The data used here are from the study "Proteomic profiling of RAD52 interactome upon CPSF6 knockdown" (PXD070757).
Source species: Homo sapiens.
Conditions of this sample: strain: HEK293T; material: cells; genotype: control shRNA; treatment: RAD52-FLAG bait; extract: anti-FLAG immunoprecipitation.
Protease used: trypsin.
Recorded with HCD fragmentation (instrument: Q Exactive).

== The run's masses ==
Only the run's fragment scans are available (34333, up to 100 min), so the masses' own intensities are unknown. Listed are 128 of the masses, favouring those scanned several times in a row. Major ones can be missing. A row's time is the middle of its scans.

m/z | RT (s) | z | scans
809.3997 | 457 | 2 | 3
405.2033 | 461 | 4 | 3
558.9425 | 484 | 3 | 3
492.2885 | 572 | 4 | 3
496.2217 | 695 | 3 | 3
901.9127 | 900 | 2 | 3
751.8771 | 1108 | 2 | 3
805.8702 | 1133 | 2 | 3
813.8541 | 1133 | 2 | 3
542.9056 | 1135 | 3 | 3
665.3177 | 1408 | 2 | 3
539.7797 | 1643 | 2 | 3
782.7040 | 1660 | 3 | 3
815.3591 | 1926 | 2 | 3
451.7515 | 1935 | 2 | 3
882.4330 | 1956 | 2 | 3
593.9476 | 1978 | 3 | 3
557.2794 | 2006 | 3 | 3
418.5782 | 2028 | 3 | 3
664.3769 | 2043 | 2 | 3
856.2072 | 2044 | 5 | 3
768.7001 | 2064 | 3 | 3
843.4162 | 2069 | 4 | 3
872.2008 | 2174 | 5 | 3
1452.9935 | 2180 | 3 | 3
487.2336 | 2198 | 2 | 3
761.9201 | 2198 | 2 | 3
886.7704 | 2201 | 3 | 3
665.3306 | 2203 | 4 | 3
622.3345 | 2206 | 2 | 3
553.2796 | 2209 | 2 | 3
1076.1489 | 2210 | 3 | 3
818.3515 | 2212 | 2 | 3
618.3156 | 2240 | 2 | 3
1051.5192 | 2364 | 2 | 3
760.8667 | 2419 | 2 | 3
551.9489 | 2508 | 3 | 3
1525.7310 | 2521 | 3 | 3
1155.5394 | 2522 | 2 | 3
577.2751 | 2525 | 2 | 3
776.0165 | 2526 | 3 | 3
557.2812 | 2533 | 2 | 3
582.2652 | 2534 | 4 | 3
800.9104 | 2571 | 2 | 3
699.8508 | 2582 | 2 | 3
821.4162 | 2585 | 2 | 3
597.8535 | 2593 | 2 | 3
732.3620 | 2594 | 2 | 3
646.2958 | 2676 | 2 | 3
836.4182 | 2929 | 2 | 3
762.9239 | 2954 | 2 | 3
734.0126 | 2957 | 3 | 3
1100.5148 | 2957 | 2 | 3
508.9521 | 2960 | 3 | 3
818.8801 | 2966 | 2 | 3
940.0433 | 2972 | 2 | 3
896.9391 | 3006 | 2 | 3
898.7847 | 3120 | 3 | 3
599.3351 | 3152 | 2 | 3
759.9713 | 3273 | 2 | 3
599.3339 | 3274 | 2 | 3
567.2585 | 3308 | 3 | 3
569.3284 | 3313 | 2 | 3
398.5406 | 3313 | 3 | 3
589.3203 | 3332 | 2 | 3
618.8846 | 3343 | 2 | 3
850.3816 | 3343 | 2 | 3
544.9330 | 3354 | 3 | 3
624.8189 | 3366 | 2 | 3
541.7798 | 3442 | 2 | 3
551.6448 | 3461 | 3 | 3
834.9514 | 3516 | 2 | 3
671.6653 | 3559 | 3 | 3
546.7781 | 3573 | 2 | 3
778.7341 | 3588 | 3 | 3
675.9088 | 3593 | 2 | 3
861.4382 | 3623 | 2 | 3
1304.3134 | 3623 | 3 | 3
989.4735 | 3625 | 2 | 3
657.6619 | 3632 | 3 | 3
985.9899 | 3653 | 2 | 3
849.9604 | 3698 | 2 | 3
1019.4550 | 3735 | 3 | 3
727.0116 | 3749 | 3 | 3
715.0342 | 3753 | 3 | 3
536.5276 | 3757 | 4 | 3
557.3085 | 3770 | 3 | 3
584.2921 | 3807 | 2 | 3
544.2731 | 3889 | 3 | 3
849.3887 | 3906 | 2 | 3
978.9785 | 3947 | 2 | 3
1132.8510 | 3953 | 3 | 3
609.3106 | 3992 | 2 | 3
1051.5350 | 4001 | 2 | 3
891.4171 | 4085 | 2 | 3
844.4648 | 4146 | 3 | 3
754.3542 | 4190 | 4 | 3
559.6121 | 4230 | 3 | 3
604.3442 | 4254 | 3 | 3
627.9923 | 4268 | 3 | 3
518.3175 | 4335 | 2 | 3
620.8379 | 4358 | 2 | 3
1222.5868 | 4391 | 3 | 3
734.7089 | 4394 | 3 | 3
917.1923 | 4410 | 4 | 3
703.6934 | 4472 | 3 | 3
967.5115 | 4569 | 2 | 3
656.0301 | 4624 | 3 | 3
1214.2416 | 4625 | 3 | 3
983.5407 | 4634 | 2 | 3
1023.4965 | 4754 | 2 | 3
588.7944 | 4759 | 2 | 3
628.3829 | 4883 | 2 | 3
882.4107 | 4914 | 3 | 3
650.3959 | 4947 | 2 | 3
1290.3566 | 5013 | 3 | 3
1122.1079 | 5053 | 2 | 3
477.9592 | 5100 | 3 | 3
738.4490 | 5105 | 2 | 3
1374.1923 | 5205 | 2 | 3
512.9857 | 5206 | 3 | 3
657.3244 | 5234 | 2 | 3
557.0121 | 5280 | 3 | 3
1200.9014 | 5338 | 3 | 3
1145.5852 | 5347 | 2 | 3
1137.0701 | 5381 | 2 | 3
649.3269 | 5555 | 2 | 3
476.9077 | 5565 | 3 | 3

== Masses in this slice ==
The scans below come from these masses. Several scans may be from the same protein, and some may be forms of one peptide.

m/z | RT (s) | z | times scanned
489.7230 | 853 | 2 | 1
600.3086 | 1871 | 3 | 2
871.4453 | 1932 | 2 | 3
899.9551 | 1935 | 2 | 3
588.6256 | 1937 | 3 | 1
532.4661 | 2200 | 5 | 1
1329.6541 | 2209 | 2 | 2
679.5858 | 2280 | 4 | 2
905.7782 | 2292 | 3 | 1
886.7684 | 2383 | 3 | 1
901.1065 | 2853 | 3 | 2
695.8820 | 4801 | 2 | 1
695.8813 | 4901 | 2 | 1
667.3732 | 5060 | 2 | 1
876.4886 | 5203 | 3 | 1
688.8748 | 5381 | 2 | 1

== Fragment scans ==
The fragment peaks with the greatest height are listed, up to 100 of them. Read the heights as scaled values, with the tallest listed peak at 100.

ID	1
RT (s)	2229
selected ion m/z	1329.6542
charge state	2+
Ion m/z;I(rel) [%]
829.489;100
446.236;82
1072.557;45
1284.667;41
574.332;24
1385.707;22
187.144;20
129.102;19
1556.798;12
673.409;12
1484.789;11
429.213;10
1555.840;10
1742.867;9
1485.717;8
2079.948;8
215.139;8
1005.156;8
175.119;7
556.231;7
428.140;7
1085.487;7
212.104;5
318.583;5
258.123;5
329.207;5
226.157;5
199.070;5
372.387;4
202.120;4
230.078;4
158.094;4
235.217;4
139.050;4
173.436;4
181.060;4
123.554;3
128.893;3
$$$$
Assignments: 829.489 y8, 446.236 y4, 1284.667 y13, 574.332 y5, 1385.707 y14, 187.144 a2, 673.409 y6, 1484.789 y15, 429.213 y4-NH3, 215.139 b2, 175.119 y1, 556.231 b5-NH3, 1085.487 b9-H2O, 258.123 WA internal, 226.157 KP internal, 230.078 DN internal, 158.094 y1-NH3
Call: TLEDNSEKWAVTPDAGDGVVKPSSR
Match probability: 0.90
Close rivals: none
From: DNA repair protein RAD52 homolog (RAD52, P43351)

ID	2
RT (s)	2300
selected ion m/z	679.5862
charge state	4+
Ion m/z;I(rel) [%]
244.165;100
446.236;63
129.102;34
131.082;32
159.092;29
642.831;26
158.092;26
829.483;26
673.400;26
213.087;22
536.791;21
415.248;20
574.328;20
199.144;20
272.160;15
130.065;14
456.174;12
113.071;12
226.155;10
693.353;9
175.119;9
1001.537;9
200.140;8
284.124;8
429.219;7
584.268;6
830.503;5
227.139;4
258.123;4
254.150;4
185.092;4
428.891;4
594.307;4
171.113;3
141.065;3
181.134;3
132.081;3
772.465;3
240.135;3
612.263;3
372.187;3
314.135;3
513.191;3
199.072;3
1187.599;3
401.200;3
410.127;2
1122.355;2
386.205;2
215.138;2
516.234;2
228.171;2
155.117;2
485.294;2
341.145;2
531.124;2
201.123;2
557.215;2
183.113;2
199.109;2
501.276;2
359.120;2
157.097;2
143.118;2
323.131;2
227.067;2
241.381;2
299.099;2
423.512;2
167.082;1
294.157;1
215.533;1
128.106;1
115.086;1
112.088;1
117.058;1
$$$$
Against scan 1, the neutral mass is about 57.02 Da heavier. The peaks in common include scan 1's y1, y4, y5, y6 and y8. Shifted by that mass: that scan's b2 to 272.160.
Assignments: 244.165 a2, 446.236 y4, 129.102 GV-CO internal, 131.082 a1, 159.092 immonium W, 642.831 y13^2, 158.092 y1-NH3, 829.483 y8, 673.400 y6, 213.087 PD internal, 536.791 y11^2, 415.248 y8^2, 574.328 y5, 199.144 VV internal, 272.160 b2, 456.174 PDAGD internal, 226.155 KP internal, 693.353 y14^2, 175.119 y1, 1001.537 y10, 284.124 PDA internal, 258.123 WA internal, 254.150 b2-H2O, 185.092 PS internal, 428.891 y13^3, 594.307 y12^2, 171.113 AV internal, 772.465 y7, 612.263 b5-H2O, 314.135 TPD internal, 513.191 PDAGDG internal, 1187.599 y12, 401.200 b3, 516.234 b4, 228.171 VK internal, 341.145 PDAG internal, 201.123 VT internal, 183.113 VT-H2O internal, 199.109 TP internal, 501.276 y10^2, 359.120 EDN internal, 157.097 GV internal, 143.118 AV-CO internal, 167.082 PS-H2O internal, 112.088 immonium R-NH3
Call: [+57.0215]-TLEDNSEKWAVTPDAGDGVVKPSSR
Match probability: 0.75
Close rivals: none
From: DNA repair protein RAD52 homolog (RAD52, P43351), if the peptide is right

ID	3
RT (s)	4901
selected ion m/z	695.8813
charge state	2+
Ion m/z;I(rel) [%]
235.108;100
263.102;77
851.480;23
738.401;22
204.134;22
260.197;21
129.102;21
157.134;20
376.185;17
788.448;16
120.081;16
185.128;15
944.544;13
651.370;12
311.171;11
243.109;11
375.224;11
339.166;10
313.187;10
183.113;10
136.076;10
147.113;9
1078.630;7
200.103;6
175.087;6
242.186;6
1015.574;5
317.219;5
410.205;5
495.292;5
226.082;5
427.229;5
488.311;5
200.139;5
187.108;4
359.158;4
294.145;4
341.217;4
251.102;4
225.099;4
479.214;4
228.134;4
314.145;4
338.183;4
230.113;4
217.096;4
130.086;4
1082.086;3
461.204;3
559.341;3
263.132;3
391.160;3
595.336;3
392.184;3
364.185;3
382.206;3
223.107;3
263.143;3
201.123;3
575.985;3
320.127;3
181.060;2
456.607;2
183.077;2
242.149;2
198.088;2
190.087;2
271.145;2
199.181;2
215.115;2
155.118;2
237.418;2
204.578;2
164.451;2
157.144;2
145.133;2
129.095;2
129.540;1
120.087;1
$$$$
Assignments: 235.108 a2, 263.102 b2, 260.197 y2, 129.102 y1-H2O, 157.134 LA-CO internal, 376.185 b3, 788.448 y6, 120.081 immonium F, 185.128 LA internal, 944.544 y8, 183.113 VT-H2O internal, 147.113 y1, 242.186 y2-H2O, 1015.574 y9, 341.217 LAGV internal, 228.134 AGV internal, 230.113 TQ internal, 130.086 y1-NH3, 559.341 y4, 201.123 VT internal, 242.149 LAG internal
Call: DFLAGVTQE[+57.0215]LIK
Match probability: 0.70
Close rivals: none
From: DNA repair protein RAD52 homolog (RAD52, P43351), if the peptide is right

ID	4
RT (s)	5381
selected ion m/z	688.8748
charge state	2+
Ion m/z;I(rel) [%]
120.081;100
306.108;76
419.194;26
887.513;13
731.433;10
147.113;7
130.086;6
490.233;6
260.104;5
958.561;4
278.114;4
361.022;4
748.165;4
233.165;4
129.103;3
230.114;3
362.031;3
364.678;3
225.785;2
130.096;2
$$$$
Assignments: 120.081 immonium F, 306.108 b2, 419.194 b3, 887.513 y8, 731.433 y6, 147.113 y1, 130.086 y1-NH3, 490.233 b4, 958.561 y9, 278.114 a2, 129.103 y1-H2O, 230.114 TQ internal
Call: [+43.0058]-DFLAGVTQELIK
Match probability: 0.40
Close rivals: none
From: DNA repair protein RAD52 homolog (RAD52, P43351), if the peptide is right

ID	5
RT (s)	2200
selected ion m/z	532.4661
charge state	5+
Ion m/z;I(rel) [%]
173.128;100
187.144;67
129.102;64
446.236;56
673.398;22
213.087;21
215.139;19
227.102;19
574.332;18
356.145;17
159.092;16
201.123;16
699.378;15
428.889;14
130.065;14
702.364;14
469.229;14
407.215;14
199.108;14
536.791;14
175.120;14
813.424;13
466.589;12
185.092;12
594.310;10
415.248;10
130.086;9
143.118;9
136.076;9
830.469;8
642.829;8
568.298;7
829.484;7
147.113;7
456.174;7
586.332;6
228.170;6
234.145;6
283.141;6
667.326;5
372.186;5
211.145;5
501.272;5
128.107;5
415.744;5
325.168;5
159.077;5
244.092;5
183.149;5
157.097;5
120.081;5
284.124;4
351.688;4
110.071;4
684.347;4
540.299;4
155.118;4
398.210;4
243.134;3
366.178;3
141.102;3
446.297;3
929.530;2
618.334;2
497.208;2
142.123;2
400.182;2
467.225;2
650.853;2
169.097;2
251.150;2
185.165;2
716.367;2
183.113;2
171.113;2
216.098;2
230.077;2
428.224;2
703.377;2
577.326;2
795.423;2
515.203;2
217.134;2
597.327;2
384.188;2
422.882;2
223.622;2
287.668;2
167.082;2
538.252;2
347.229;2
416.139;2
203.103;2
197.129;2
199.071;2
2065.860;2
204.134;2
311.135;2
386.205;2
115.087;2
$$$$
The same neutral mass as scan 1, at another charge and at about the same time. The peaks in common include that scan's b2, y1, y4, y5, y6 and y8.
Assignments: 187.144 a2, 446.236 y4, 673.398 y6, 215.139 b2, 574.332 y5, 159.092 immonium W, 428.889 y13^3, 536.791 y11^2, 175.120 y1, 594.310 y12^2, 415.248 y8^2, 642.829 y13^2, 829.484 y8, 456.174 PDAGD internal, 501.272 y10^2, 244.092 DAG internal, 284.124 PDA internal, 684.347 y14-H2O^2, 230.077 GDG internal, 428.224 y4-H2O, 223.622 y4^2, 287.668 y5^2, 197.129 b2-H2O
Call: TLEDNSEKWAVTPDAGDGVVKPSSR
Match probability: 0.90
Close rivals: none
From: DNA repair protein RAD52 homolog (RAD52, P43351)

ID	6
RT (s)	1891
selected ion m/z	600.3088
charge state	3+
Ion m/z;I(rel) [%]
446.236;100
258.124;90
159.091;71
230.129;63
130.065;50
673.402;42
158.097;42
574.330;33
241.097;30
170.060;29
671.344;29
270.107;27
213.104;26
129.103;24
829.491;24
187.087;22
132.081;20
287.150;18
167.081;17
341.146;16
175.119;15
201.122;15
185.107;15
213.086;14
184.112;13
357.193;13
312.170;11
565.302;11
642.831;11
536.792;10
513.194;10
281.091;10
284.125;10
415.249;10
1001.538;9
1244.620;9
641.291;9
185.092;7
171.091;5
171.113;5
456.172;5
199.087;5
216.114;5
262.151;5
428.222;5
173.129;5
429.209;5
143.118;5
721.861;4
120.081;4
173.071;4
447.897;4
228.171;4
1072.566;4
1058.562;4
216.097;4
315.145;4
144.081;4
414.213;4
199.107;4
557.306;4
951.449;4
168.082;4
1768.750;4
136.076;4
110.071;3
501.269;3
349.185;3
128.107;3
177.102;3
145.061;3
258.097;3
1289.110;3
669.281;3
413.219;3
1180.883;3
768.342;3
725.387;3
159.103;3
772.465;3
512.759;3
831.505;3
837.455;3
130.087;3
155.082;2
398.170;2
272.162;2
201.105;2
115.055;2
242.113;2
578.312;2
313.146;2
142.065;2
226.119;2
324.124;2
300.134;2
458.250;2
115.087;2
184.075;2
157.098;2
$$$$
Compared with scan 1, this peptide measures about 859.39 Da lighter. Recurring here: that scan's y1, y4, y5, y6 and y8.
Assignments: 446.236 y4, 258.124 b2, 159.091 immonium W, 230.129 a2, 673.402 y6, 574.330 y5, 671.344 y13^2, 129.103 GV-CO internal, 829.491 y8, 167.081 PS-H2O internal, 341.146 PDAG internal, 175.119 y1, 201.122 VT internal, 213.086 PD internal, 357.193 b3, 565.302 y11^2, 513.194 PDAGD[+57.0215] internal, 284.125 PDA internal, 415.249 y8^2, 1001.538 y9, 1244.620 y12, 185.092 PS internal, 171.113 AV internal, 262.151 y2, 428.222 y4-H2O, 173.129 VT-CO internal, 429.209 y4-NH3, 143.118 AV-CO internal, 721.861 y14^2, 228.171 VK internal, 1058.562 y10, 199.107 TP internal, 557.306 y5-NH3, 501.269 y9^2, 349.185 y3, 772.465 y7, 272.162 AVT internal, 157.098 GV internal
Call: WAVTPDAGD[+57.0215]GVVKPSSR
Match probability: 0.55
Close rivals: WAVTPD[+57.0215]AGDGVVKPSSR [0.20]
The site of the modification is ambiguous.
From: DNA repair protein RAD52 homolog (RAD52, P43351), if the peptide is right

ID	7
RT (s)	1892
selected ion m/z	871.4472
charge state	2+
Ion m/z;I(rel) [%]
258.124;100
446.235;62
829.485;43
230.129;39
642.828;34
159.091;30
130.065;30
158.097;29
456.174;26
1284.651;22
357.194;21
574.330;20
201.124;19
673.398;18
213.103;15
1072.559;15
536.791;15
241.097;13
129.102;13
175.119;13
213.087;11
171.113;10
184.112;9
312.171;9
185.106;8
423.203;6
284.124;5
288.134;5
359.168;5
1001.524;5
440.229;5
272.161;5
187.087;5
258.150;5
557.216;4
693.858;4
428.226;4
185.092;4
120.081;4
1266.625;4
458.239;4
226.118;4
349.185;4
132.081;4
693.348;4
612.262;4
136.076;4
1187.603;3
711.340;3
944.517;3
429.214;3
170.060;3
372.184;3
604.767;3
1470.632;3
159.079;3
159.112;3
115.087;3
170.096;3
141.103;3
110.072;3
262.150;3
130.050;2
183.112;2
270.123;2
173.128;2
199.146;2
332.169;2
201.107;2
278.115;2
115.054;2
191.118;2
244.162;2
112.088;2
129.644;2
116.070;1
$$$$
Relative to scan 1, this peptide measures about 916.41 Da lighter. The peaks in common include scan 1's y1, y4, y5, y6, y8 and y13.
Assignments: 258.124 b2, 446.235 y4, 829.485 y8, 230.129 a2, 642.828 y13^2, 159.091 immonium W, 456.174 PDAGD internal, 1284.651 y13, 357.194 b3, 574.330 y5, 201.124 VT internal, 673.398 y6, 1072.559 y11, 536.791 y11^2, 175.119 y1, 213.087 PD internal, 171.113 AV internal, 284.124 PDA internal, 1001.524 y10, 440.229 b4-H2O, 272.161 AVT internal, 428.226 y4-H2O, 185.092 PS internal, 1266.625 y13-H2O, 458.239 b4, 349.185 y3, 693.348 y14^2, 1187.603 y12, 944.517 y9, 429.214 y4-NH3, 262.150 y2, 183.112 VT-H2O internal, 173.128 VT-CO internal, 199.146 VV internal, 112.088 immonium R-NH3
Call: WAVTPDAGDGVVKPSSR
Match probability: 0.99
Close rivals: none
From: DNA repair protein RAD52 homolog (RAD52, P43351)

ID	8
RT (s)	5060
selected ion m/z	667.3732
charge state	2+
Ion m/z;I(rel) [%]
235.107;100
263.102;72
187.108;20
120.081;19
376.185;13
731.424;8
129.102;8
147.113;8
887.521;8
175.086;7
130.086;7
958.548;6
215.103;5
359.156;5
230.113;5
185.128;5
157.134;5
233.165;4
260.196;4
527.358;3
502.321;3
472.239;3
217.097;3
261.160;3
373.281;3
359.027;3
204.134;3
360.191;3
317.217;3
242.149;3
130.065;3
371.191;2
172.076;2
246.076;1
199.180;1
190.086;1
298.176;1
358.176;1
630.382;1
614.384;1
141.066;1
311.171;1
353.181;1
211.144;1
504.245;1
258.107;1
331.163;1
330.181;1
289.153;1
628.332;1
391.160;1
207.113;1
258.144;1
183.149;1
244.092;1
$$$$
Assignments: 235.107 a2, 263.102 b2, 120.081 immonium F, 376.185 b3, 731.424 y6, 129.102 y1-H2O, 147.113 y1, 887.521 y8, 130.086 y1-NH3, 958.548 y9, 359.156 TQE internal, 230.113 TQ internal, 185.128 LA internal, 157.134 LA-CO internal, 233.165 FL-CO internal, 260.196 y2, 502.321 y4, 472.239 TQEL internal, 261.160 FL internal, 373.281 y3, 242.149 LAG internal, 371.191 QEL internal, 358.176 b3-H2O, 630.382 y5, 353.181 QEL-H2O internal, 504.245 b5, 258.107 QE internal, 258.144 GVT internal
Call: DFLAGVTQELIK
Match probability: 0.99
Close rivals: none
From: DNA repair protein RAD52 homolog (RAD52, P43351)

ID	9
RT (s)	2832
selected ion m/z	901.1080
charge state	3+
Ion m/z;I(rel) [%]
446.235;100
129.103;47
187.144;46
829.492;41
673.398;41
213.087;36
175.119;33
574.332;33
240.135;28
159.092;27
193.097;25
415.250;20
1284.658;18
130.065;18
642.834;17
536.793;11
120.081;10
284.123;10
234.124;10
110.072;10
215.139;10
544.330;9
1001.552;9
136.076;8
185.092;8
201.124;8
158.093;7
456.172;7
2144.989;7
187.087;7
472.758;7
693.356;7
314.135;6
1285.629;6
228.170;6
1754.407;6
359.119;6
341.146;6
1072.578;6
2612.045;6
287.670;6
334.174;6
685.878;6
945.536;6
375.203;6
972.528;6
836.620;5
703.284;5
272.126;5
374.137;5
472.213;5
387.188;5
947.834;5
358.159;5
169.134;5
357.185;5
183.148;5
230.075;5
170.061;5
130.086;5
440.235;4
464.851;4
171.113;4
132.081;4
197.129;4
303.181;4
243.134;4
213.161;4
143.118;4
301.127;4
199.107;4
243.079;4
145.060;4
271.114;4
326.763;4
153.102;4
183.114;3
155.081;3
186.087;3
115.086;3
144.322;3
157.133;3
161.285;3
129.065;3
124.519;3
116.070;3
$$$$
Against scan 5, this peptide measures about 43.01 Da heavier. The peaks in common include that scan's y4, y5, y5^2, y6, y8, y8^2, y11^2 and y13^2.
Assignments: 446.235 y4, 829.492 y8, 673.398 y6, 213.087 PD internal, 175.119 y1, 574.332 y5, 240.135 b2-H2O, 159.092 immonium W, 415.250 y8^2, 1284.658 y13, 642.834 y13^2, 536.793 y11^2, 284.123 PDA internal, 215.139 LE-CO internal, 1001.552 y10, 185.092 PS internal, 201.124 VT internal, 158.093 y1-NH3, 456.172 PDAGD internal, 472.758 y9^2, 693.356 y14^2, 314.135 TPD internal, 228.170 VK internal, 359.119 EDN internal, 341.146 PDAG internal, 1072.578 y11, 287.670 y5^2, 703.284 b6, 272.126 DGV internal, 387.188 b3, 358.159 LED internal, 171.113 AV internal, 243.134 LE internal, 143.118 AV-CO internal, 199.107 TP internal, 145.060 b1, 183.114 VT-H2O internal, 129.065 AG internal
Call: [+43.0058]-TLEDNSEKWAVTPDAGDGVVKPSSR
Match probability: 0.90
Close rivals: none
From: DNA repair protein RAD52 homolog (RAD52, P43351)

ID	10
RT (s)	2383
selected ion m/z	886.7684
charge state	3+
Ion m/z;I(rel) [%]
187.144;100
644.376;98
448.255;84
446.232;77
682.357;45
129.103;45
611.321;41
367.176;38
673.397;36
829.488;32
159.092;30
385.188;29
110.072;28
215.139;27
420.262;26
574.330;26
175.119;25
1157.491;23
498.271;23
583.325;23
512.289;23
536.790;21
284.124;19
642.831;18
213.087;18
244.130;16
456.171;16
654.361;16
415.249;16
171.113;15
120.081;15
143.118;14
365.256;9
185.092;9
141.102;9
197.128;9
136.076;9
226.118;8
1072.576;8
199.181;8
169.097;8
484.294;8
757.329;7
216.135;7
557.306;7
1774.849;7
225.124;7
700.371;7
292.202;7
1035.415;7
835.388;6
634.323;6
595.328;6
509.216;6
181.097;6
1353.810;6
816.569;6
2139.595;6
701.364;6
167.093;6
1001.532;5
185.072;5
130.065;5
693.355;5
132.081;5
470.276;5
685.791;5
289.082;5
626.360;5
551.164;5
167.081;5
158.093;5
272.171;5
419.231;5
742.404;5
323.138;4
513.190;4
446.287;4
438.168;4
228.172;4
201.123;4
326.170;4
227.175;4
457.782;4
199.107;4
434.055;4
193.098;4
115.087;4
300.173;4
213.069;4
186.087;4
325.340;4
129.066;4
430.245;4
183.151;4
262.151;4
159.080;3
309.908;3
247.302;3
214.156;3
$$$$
Same neutral mass as scan 1, in a different charge state, but 3 min later. Recurring here: scan 1's b2, y1, y4, y5, y6 and y8.
Assignments: 187.144 a2, 446.232 y4, 673.397 y6, 829.488 y8, 159.092 immonium W, 215.139 b2, 574.330 y5, 175.119 y1, 536.790 y11^2, 284.124 PDA internal, 642.831 y13^2, 456.171 PDAGD internal, 415.249 y8^2, 197.128 b2-H2O, 1072.576 y11, 557.306 y5-NH3, 634.323 y13-NH3^2, 1001.532 y10, 693.355 y14^2, 158.093 y1-NH3, 513.190 PDAGDG internal, 326.170 b3-H2O, 262.151 y2
Call: TLEDNSEKWAVTPDAGDGVVKPSSR
Match probability: 0.90
Close rivals: none
From: DNA repair protein RAD52 homolog (RAD52, P43351)

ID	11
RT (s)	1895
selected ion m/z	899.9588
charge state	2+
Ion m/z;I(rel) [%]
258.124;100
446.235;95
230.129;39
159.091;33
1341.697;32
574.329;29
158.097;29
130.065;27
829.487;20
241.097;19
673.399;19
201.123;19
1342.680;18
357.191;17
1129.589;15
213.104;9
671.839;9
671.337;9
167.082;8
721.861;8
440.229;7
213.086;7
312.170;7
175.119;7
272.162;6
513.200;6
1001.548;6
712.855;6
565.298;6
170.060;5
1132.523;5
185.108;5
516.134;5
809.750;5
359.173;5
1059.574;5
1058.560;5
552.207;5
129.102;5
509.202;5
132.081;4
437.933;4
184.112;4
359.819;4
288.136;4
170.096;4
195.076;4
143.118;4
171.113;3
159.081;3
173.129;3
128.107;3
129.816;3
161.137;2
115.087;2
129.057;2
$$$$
Compared with scan 7, this peptide measures about 57.02 Da heavier. Recurring here: scan 7's b2, b3, y1, y4, y5, y6 and y8. Moved by the same mass, divided by the ion's charge: that scan's y9 to 1001.548, y10 to 1058.560, y11 to 1129.589, y11^2 to 565.298, y13 to 1341.697.
Assignments: 258.124 b2, 446.235 y4, 230.129 a2, 159.091 immonium W, 1341.697 y13, 574.329 y5, 829.487 y8, 673.399 y6, 201.123 VT internal, 357.191 b3, 1129.589 y11, 671.839 y13^2 isotope, 671.337 y13^2, 721.861 y14^2, 440.229 b4-H2O, 213.086 PD internal, 175.119 y1, 272.162 AVT internal, 1001.548 y9, 712.855 y14-H2O^2, 565.298 y11^2, 1058.560 y10, 143.118 AV-CO internal, 171.113 AV internal, 173.129 VT-CO internal
Call: WAVTPDAGD[+57.0215]GVVKPSSR
Match probability: 0.75
Close rivals: none
From: DNA repair protein RAD52 homolog (RAD52, P43351), if the peptide is right

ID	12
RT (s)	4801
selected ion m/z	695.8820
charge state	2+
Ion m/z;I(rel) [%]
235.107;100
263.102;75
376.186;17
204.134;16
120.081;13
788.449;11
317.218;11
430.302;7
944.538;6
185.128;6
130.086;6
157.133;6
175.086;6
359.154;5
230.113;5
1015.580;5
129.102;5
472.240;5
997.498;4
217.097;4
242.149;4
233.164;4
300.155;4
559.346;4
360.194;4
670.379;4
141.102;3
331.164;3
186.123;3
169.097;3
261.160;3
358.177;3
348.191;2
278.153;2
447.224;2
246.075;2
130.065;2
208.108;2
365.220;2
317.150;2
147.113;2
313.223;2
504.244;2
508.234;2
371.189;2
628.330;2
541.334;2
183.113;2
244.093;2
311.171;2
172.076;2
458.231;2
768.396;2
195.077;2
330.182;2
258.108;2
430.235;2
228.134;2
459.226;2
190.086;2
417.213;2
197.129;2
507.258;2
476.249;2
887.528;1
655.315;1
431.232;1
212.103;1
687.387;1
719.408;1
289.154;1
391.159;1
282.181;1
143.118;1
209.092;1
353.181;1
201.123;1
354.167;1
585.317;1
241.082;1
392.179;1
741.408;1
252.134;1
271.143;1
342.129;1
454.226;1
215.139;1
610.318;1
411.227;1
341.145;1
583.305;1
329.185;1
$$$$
Assignments: none
Call: no reliable match

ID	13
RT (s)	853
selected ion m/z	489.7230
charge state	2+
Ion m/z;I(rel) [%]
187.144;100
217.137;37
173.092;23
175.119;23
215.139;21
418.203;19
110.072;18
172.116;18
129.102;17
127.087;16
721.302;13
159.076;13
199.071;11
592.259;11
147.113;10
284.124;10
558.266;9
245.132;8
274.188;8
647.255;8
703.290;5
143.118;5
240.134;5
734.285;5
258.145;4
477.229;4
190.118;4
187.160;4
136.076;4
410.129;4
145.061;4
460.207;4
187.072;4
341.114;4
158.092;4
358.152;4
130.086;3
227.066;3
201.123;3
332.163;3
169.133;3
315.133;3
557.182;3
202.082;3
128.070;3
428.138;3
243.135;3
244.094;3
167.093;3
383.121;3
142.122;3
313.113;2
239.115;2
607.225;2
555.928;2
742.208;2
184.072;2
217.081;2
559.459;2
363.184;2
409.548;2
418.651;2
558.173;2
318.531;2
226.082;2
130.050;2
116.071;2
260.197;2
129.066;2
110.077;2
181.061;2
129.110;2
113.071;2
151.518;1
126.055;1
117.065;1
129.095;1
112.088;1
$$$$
Assignments: 129.102 y1-H2O, 721.302 y6, 592.259 y5, 147.113 y1, 703.290 b6, 240.134 b2-H2O, 258.145 b2, 477.229 y4, 145.061 b1, 460.207 y4-NH3, 130.086 y1-NH3, 363.184 y3, 117.065 a1
Call: [+43.0058]-TLEDNSEK
Match probability: 0.40
Close rivals: none
From: DNA repair protein RAD52 homolog (RAD52, P43351), if the peptide is right

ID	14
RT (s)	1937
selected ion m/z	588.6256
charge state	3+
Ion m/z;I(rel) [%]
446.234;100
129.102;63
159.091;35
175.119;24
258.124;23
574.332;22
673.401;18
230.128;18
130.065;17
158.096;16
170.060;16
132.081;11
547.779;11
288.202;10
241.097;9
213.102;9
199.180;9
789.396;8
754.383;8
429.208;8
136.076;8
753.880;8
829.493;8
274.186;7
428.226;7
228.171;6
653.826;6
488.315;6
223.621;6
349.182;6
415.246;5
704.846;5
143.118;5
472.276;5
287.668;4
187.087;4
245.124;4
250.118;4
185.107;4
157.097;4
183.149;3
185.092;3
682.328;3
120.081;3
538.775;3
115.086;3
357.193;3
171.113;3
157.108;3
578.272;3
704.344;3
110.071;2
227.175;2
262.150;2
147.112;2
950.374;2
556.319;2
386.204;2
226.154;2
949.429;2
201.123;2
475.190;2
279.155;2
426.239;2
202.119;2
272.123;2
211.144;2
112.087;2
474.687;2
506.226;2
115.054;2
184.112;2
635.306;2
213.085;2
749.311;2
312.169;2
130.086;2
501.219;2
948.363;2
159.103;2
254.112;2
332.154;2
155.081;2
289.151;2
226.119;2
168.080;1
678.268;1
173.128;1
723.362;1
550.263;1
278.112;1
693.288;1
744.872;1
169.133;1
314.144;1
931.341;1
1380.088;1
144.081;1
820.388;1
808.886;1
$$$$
Compared with scan 7, this peptide measures about 21.98 Da heavier. Recurring here: that scan's b3, y1, y2, y3, y4, y5, y6 and y8. Shifted by that mass, divided by the ion's charge: that scan's y11^2 to 547.779, y13^2 to 653.826, y14^2 to 704.344.
Assignments: 446.234 y4, 129.102 GV-CO internal, 159.091 immonium W, 175.119 y1, 258.124 b2, 574.332 y5, 673.401 y6, 230.128 a2, 547.779 y11^2, 789.396 y16^2, 754.383 y15^2 isotope, 429.208 y4-NH3, 753.880 y15^2, 829.493 y8, 428.226 y4-H2O, 228.171 VK internal, 653.826 y13^2, 223.621 y4^2, 349.182 y3, 415.246 y8^2, 143.118 AV-CO internal, 287.668 y5^2, 245.124 y2-NH3, 157.097 GV internal, 185.092 PS internal, 538.775 y11-H2O^2, 357.193 b3, 171.113 AV internal, 157.108 y1-H2O, 704.344 y14^2, 262.150 y2, 556.319 y5-H2O, 226.154 KP internal, 201.123 VT internal, 279.155 y5-NH3^2, 272.123 PSS internal, 112.087 immonium R-NH3, 213.085 PD internal, 254.112 PSS-H2O internal, 332.154 y3-NH3, 173.128 VT-CO internal, 744.872 y15-H2O^2
Call: WAVTPDAGDGVVKPSSR plus a sodium ion in place of a proton (+21.982 Da), site not determined
Match probability: 0.90
Close rivals: none
From: DNA repair protein RAD52 homolog (RAD52, P43351)

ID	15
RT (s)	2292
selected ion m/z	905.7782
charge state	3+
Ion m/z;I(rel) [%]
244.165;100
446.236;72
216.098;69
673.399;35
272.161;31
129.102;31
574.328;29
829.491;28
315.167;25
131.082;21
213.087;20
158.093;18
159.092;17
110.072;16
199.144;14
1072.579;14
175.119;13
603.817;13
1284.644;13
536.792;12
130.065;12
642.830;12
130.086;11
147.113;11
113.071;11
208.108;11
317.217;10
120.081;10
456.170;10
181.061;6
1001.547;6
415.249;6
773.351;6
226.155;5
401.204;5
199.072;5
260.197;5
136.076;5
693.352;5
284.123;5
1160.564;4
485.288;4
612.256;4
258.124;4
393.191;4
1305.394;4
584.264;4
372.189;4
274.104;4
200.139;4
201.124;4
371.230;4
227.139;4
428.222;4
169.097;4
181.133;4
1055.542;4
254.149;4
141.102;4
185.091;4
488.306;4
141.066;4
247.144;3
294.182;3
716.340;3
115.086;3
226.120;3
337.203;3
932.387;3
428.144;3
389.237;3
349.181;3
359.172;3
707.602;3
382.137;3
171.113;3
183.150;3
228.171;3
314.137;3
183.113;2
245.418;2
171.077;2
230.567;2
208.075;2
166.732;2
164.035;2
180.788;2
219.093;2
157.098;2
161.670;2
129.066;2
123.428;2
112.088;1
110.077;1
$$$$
Compared with scan 5, this peptide measures about 57.02 Da heavier. The peaks in common include that scan's y1, y4, y5, y6, y8, y8^2, y11^2 and y13^2. Shifted by that mass: that scan's b2 to 272.161.
Assignments: 244.165 a2, 446.236 y4, 673.399 y6, 272.161 b2, 129.102 GV-CO internal, 574.328 y5, 829.491 y8, 131.082 a1, 213.087 PD internal, 158.093 y1-NH3, 159.092 immonium W, 199.144 VV internal, 1072.579 y11, 175.119 y1, 1284.644 y13, 536.792 y11^2, 642.830 y13^2, 456.170 PDAGD internal, 1001.547 y10, 415.249 y8^2, 226.155 KP internal, 401.204 b3, 693.352 y14^2, 284.123 PDA internal, 485.288 KWAV internal, 612.256 b5-H2O, 258.124 WA internal, 201.124 VT internal, 428.222 y4-H2O, 1055.542 y11-NH3, 254.149 b2-H2O, 185.091 PS internal, 716.340 b12^2, 337.203 y6^2, 349.181 y3, 171.113 AV internal, 228.171 VK internal, 314.137 TPD internal, 183.113 VT-H2O internal, 157.098 GV internal, 129.066 AG internal, 112.088 immonium R-NH3
Call: [+57.0215]-TLEDNSEKWAVTPDAGDGVVKPSSR
Match probability: 0.75
Close rivals: none
From: DNA repair protein RAD52 homolog (RAD52, P43351), if the peptide is right

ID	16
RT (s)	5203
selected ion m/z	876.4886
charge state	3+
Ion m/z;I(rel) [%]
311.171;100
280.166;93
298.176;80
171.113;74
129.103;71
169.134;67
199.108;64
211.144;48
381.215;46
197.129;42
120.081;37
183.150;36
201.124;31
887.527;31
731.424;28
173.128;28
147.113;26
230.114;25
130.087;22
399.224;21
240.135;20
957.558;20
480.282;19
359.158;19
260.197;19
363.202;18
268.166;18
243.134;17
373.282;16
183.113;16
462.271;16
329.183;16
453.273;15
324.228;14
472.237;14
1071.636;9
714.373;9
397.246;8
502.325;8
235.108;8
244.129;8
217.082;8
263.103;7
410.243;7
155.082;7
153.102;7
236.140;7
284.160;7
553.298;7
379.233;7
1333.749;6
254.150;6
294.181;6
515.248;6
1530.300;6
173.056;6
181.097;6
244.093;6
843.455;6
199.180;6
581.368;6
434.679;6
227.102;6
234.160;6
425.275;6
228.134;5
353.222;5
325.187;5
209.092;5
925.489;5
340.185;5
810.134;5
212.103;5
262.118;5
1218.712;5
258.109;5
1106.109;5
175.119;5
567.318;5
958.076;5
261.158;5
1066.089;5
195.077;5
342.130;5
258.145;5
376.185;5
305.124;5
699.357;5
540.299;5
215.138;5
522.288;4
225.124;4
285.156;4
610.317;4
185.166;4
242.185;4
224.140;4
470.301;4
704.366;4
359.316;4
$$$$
Relative to scan 8, the neutral mass is about 1293.71 Da heavier. The peaks in common include that scan's y1, y2, y3, y4, y6 and y8.
Assignments: 311.171 VTQ-H2O internal, 280.166 b3-H2O, 298.176 b3, 171.113 a2, 129.103 y1-H2O, 169.134 PV-CO internal, 199.108 b2, 211.144 PL internal, 381.215 b4-H2O, 197.129 PV internal, 120.081 immonium F, 183.150 PL-CO internal, 201.124 VT internal, 887.527 y8, 731.424 y6, 173.128 VT-CO internal, 147.113 y1, 230.114 TQ internal, 130.087 y1-NH3, 399.224 b4, 240.135 EK-H2O internal, 957.558 y17^2, 480.282 b5-H2O, 359.158 TQE internal, 260.197 y2, 243.134 LE internal, 373.282 y3, 183.113 VT-H2O internal, 329.183 VTQ internal, 453.273 EPLL internal, 324.228 PLL internal, 1071.636 y10, 714.373 b7, 397.246 PVTV internal, 502.325 y4, 235.108 DF-CO internal, 244.129 KD internal, 217.082 SE internal, 263.103 DF internal, 1333.749 y12, 181.097 b2-H2O, 581.368 PLLEK internal, 227.102 EP internal, 228.134 AGV internal, 209.092 EP-H2O internal, 340.185 EPL internal, 212.103 TQ-H2O internal, 1218.712 y11, 258.109 QE internal, 1106.109 y20-H2O^2, 567.318 b6-H2O, 258.145 EK internal, 376.185 DFL internal, 215.138 LE-CO internal, 225.124 LE-H2O internal, 242.185 y2-H2O
Call: TPVTVSEPLLEKDFLAGVTQELIK
Match probability: 0.99
Close rivals: none
From: DNA repair protein RAD52 homolog (RAD52, P43351)

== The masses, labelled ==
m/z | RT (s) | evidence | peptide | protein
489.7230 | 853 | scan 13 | [+43.0058]-TLEDNSEK (only a guess) | RAD52, if the peptide is right
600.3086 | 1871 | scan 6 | WAVTPDAGD[+57.0215]GVVKPSSR (uncertain) | RAD52, if the peptide is right
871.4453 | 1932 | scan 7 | WAVTPDAGDGVVKPSSR | RAD52
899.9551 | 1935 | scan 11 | WAVTPDAGD[+57.0215]GVVKPSSR (uncertain) | RAD52, if the peptide is right
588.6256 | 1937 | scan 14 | WAVTPDAGDGVVKPSSR with a sodium ion in place of a proton (+21.982 Da); the site is not settled | RAD52
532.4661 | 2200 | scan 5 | TLEDNSEKWAVTPDAGDGVVKPSSR | RAD52
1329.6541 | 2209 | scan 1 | TLEDNSEKWAVTPDAGDGVVKPSSR | RAD52
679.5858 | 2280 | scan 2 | [+57.0215]-TLEDNSEKWAVTPDAGDGVVKPSSR (uncertain) | RAD52, if the peptide is right
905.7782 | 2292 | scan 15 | [+57.0215]-TLEDNSEKWAVTPDAGDGVVKPSSR (uncertain) | RAD52, if the peptide is right
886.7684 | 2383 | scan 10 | TLEDNSEKWAVTPDAGDGVVKPSSR | RAD52
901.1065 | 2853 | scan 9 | [+43.0058]-TLEDNSEKWAVTPDAGDGVVKPSSR | RAD52
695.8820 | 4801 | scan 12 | unknown | -
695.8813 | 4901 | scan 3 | DFLAGVTQE[+57.0215]LIK (uncertain) | RAD52, if the peptide is right
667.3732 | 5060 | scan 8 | DFLAGVTQELIK | RAD52
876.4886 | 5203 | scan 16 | TPVTVSEPLLEKDFLAGVTQELIK | RAD52
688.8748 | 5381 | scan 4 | [+43.0058]-DFLAGVTQELIK (only a guess) | RAD52, if the peptide is right

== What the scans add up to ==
- Scans 1, 5, 7, 8, 9, 10, 14 and 16: 4 peptides of DNA repair protein RAD52 homolog (RAD52, P43351). These scans cover residues 300-348 of its 418 residues. Scans 2, 3, 4, 6, 11, 13 and 15 may belong here too.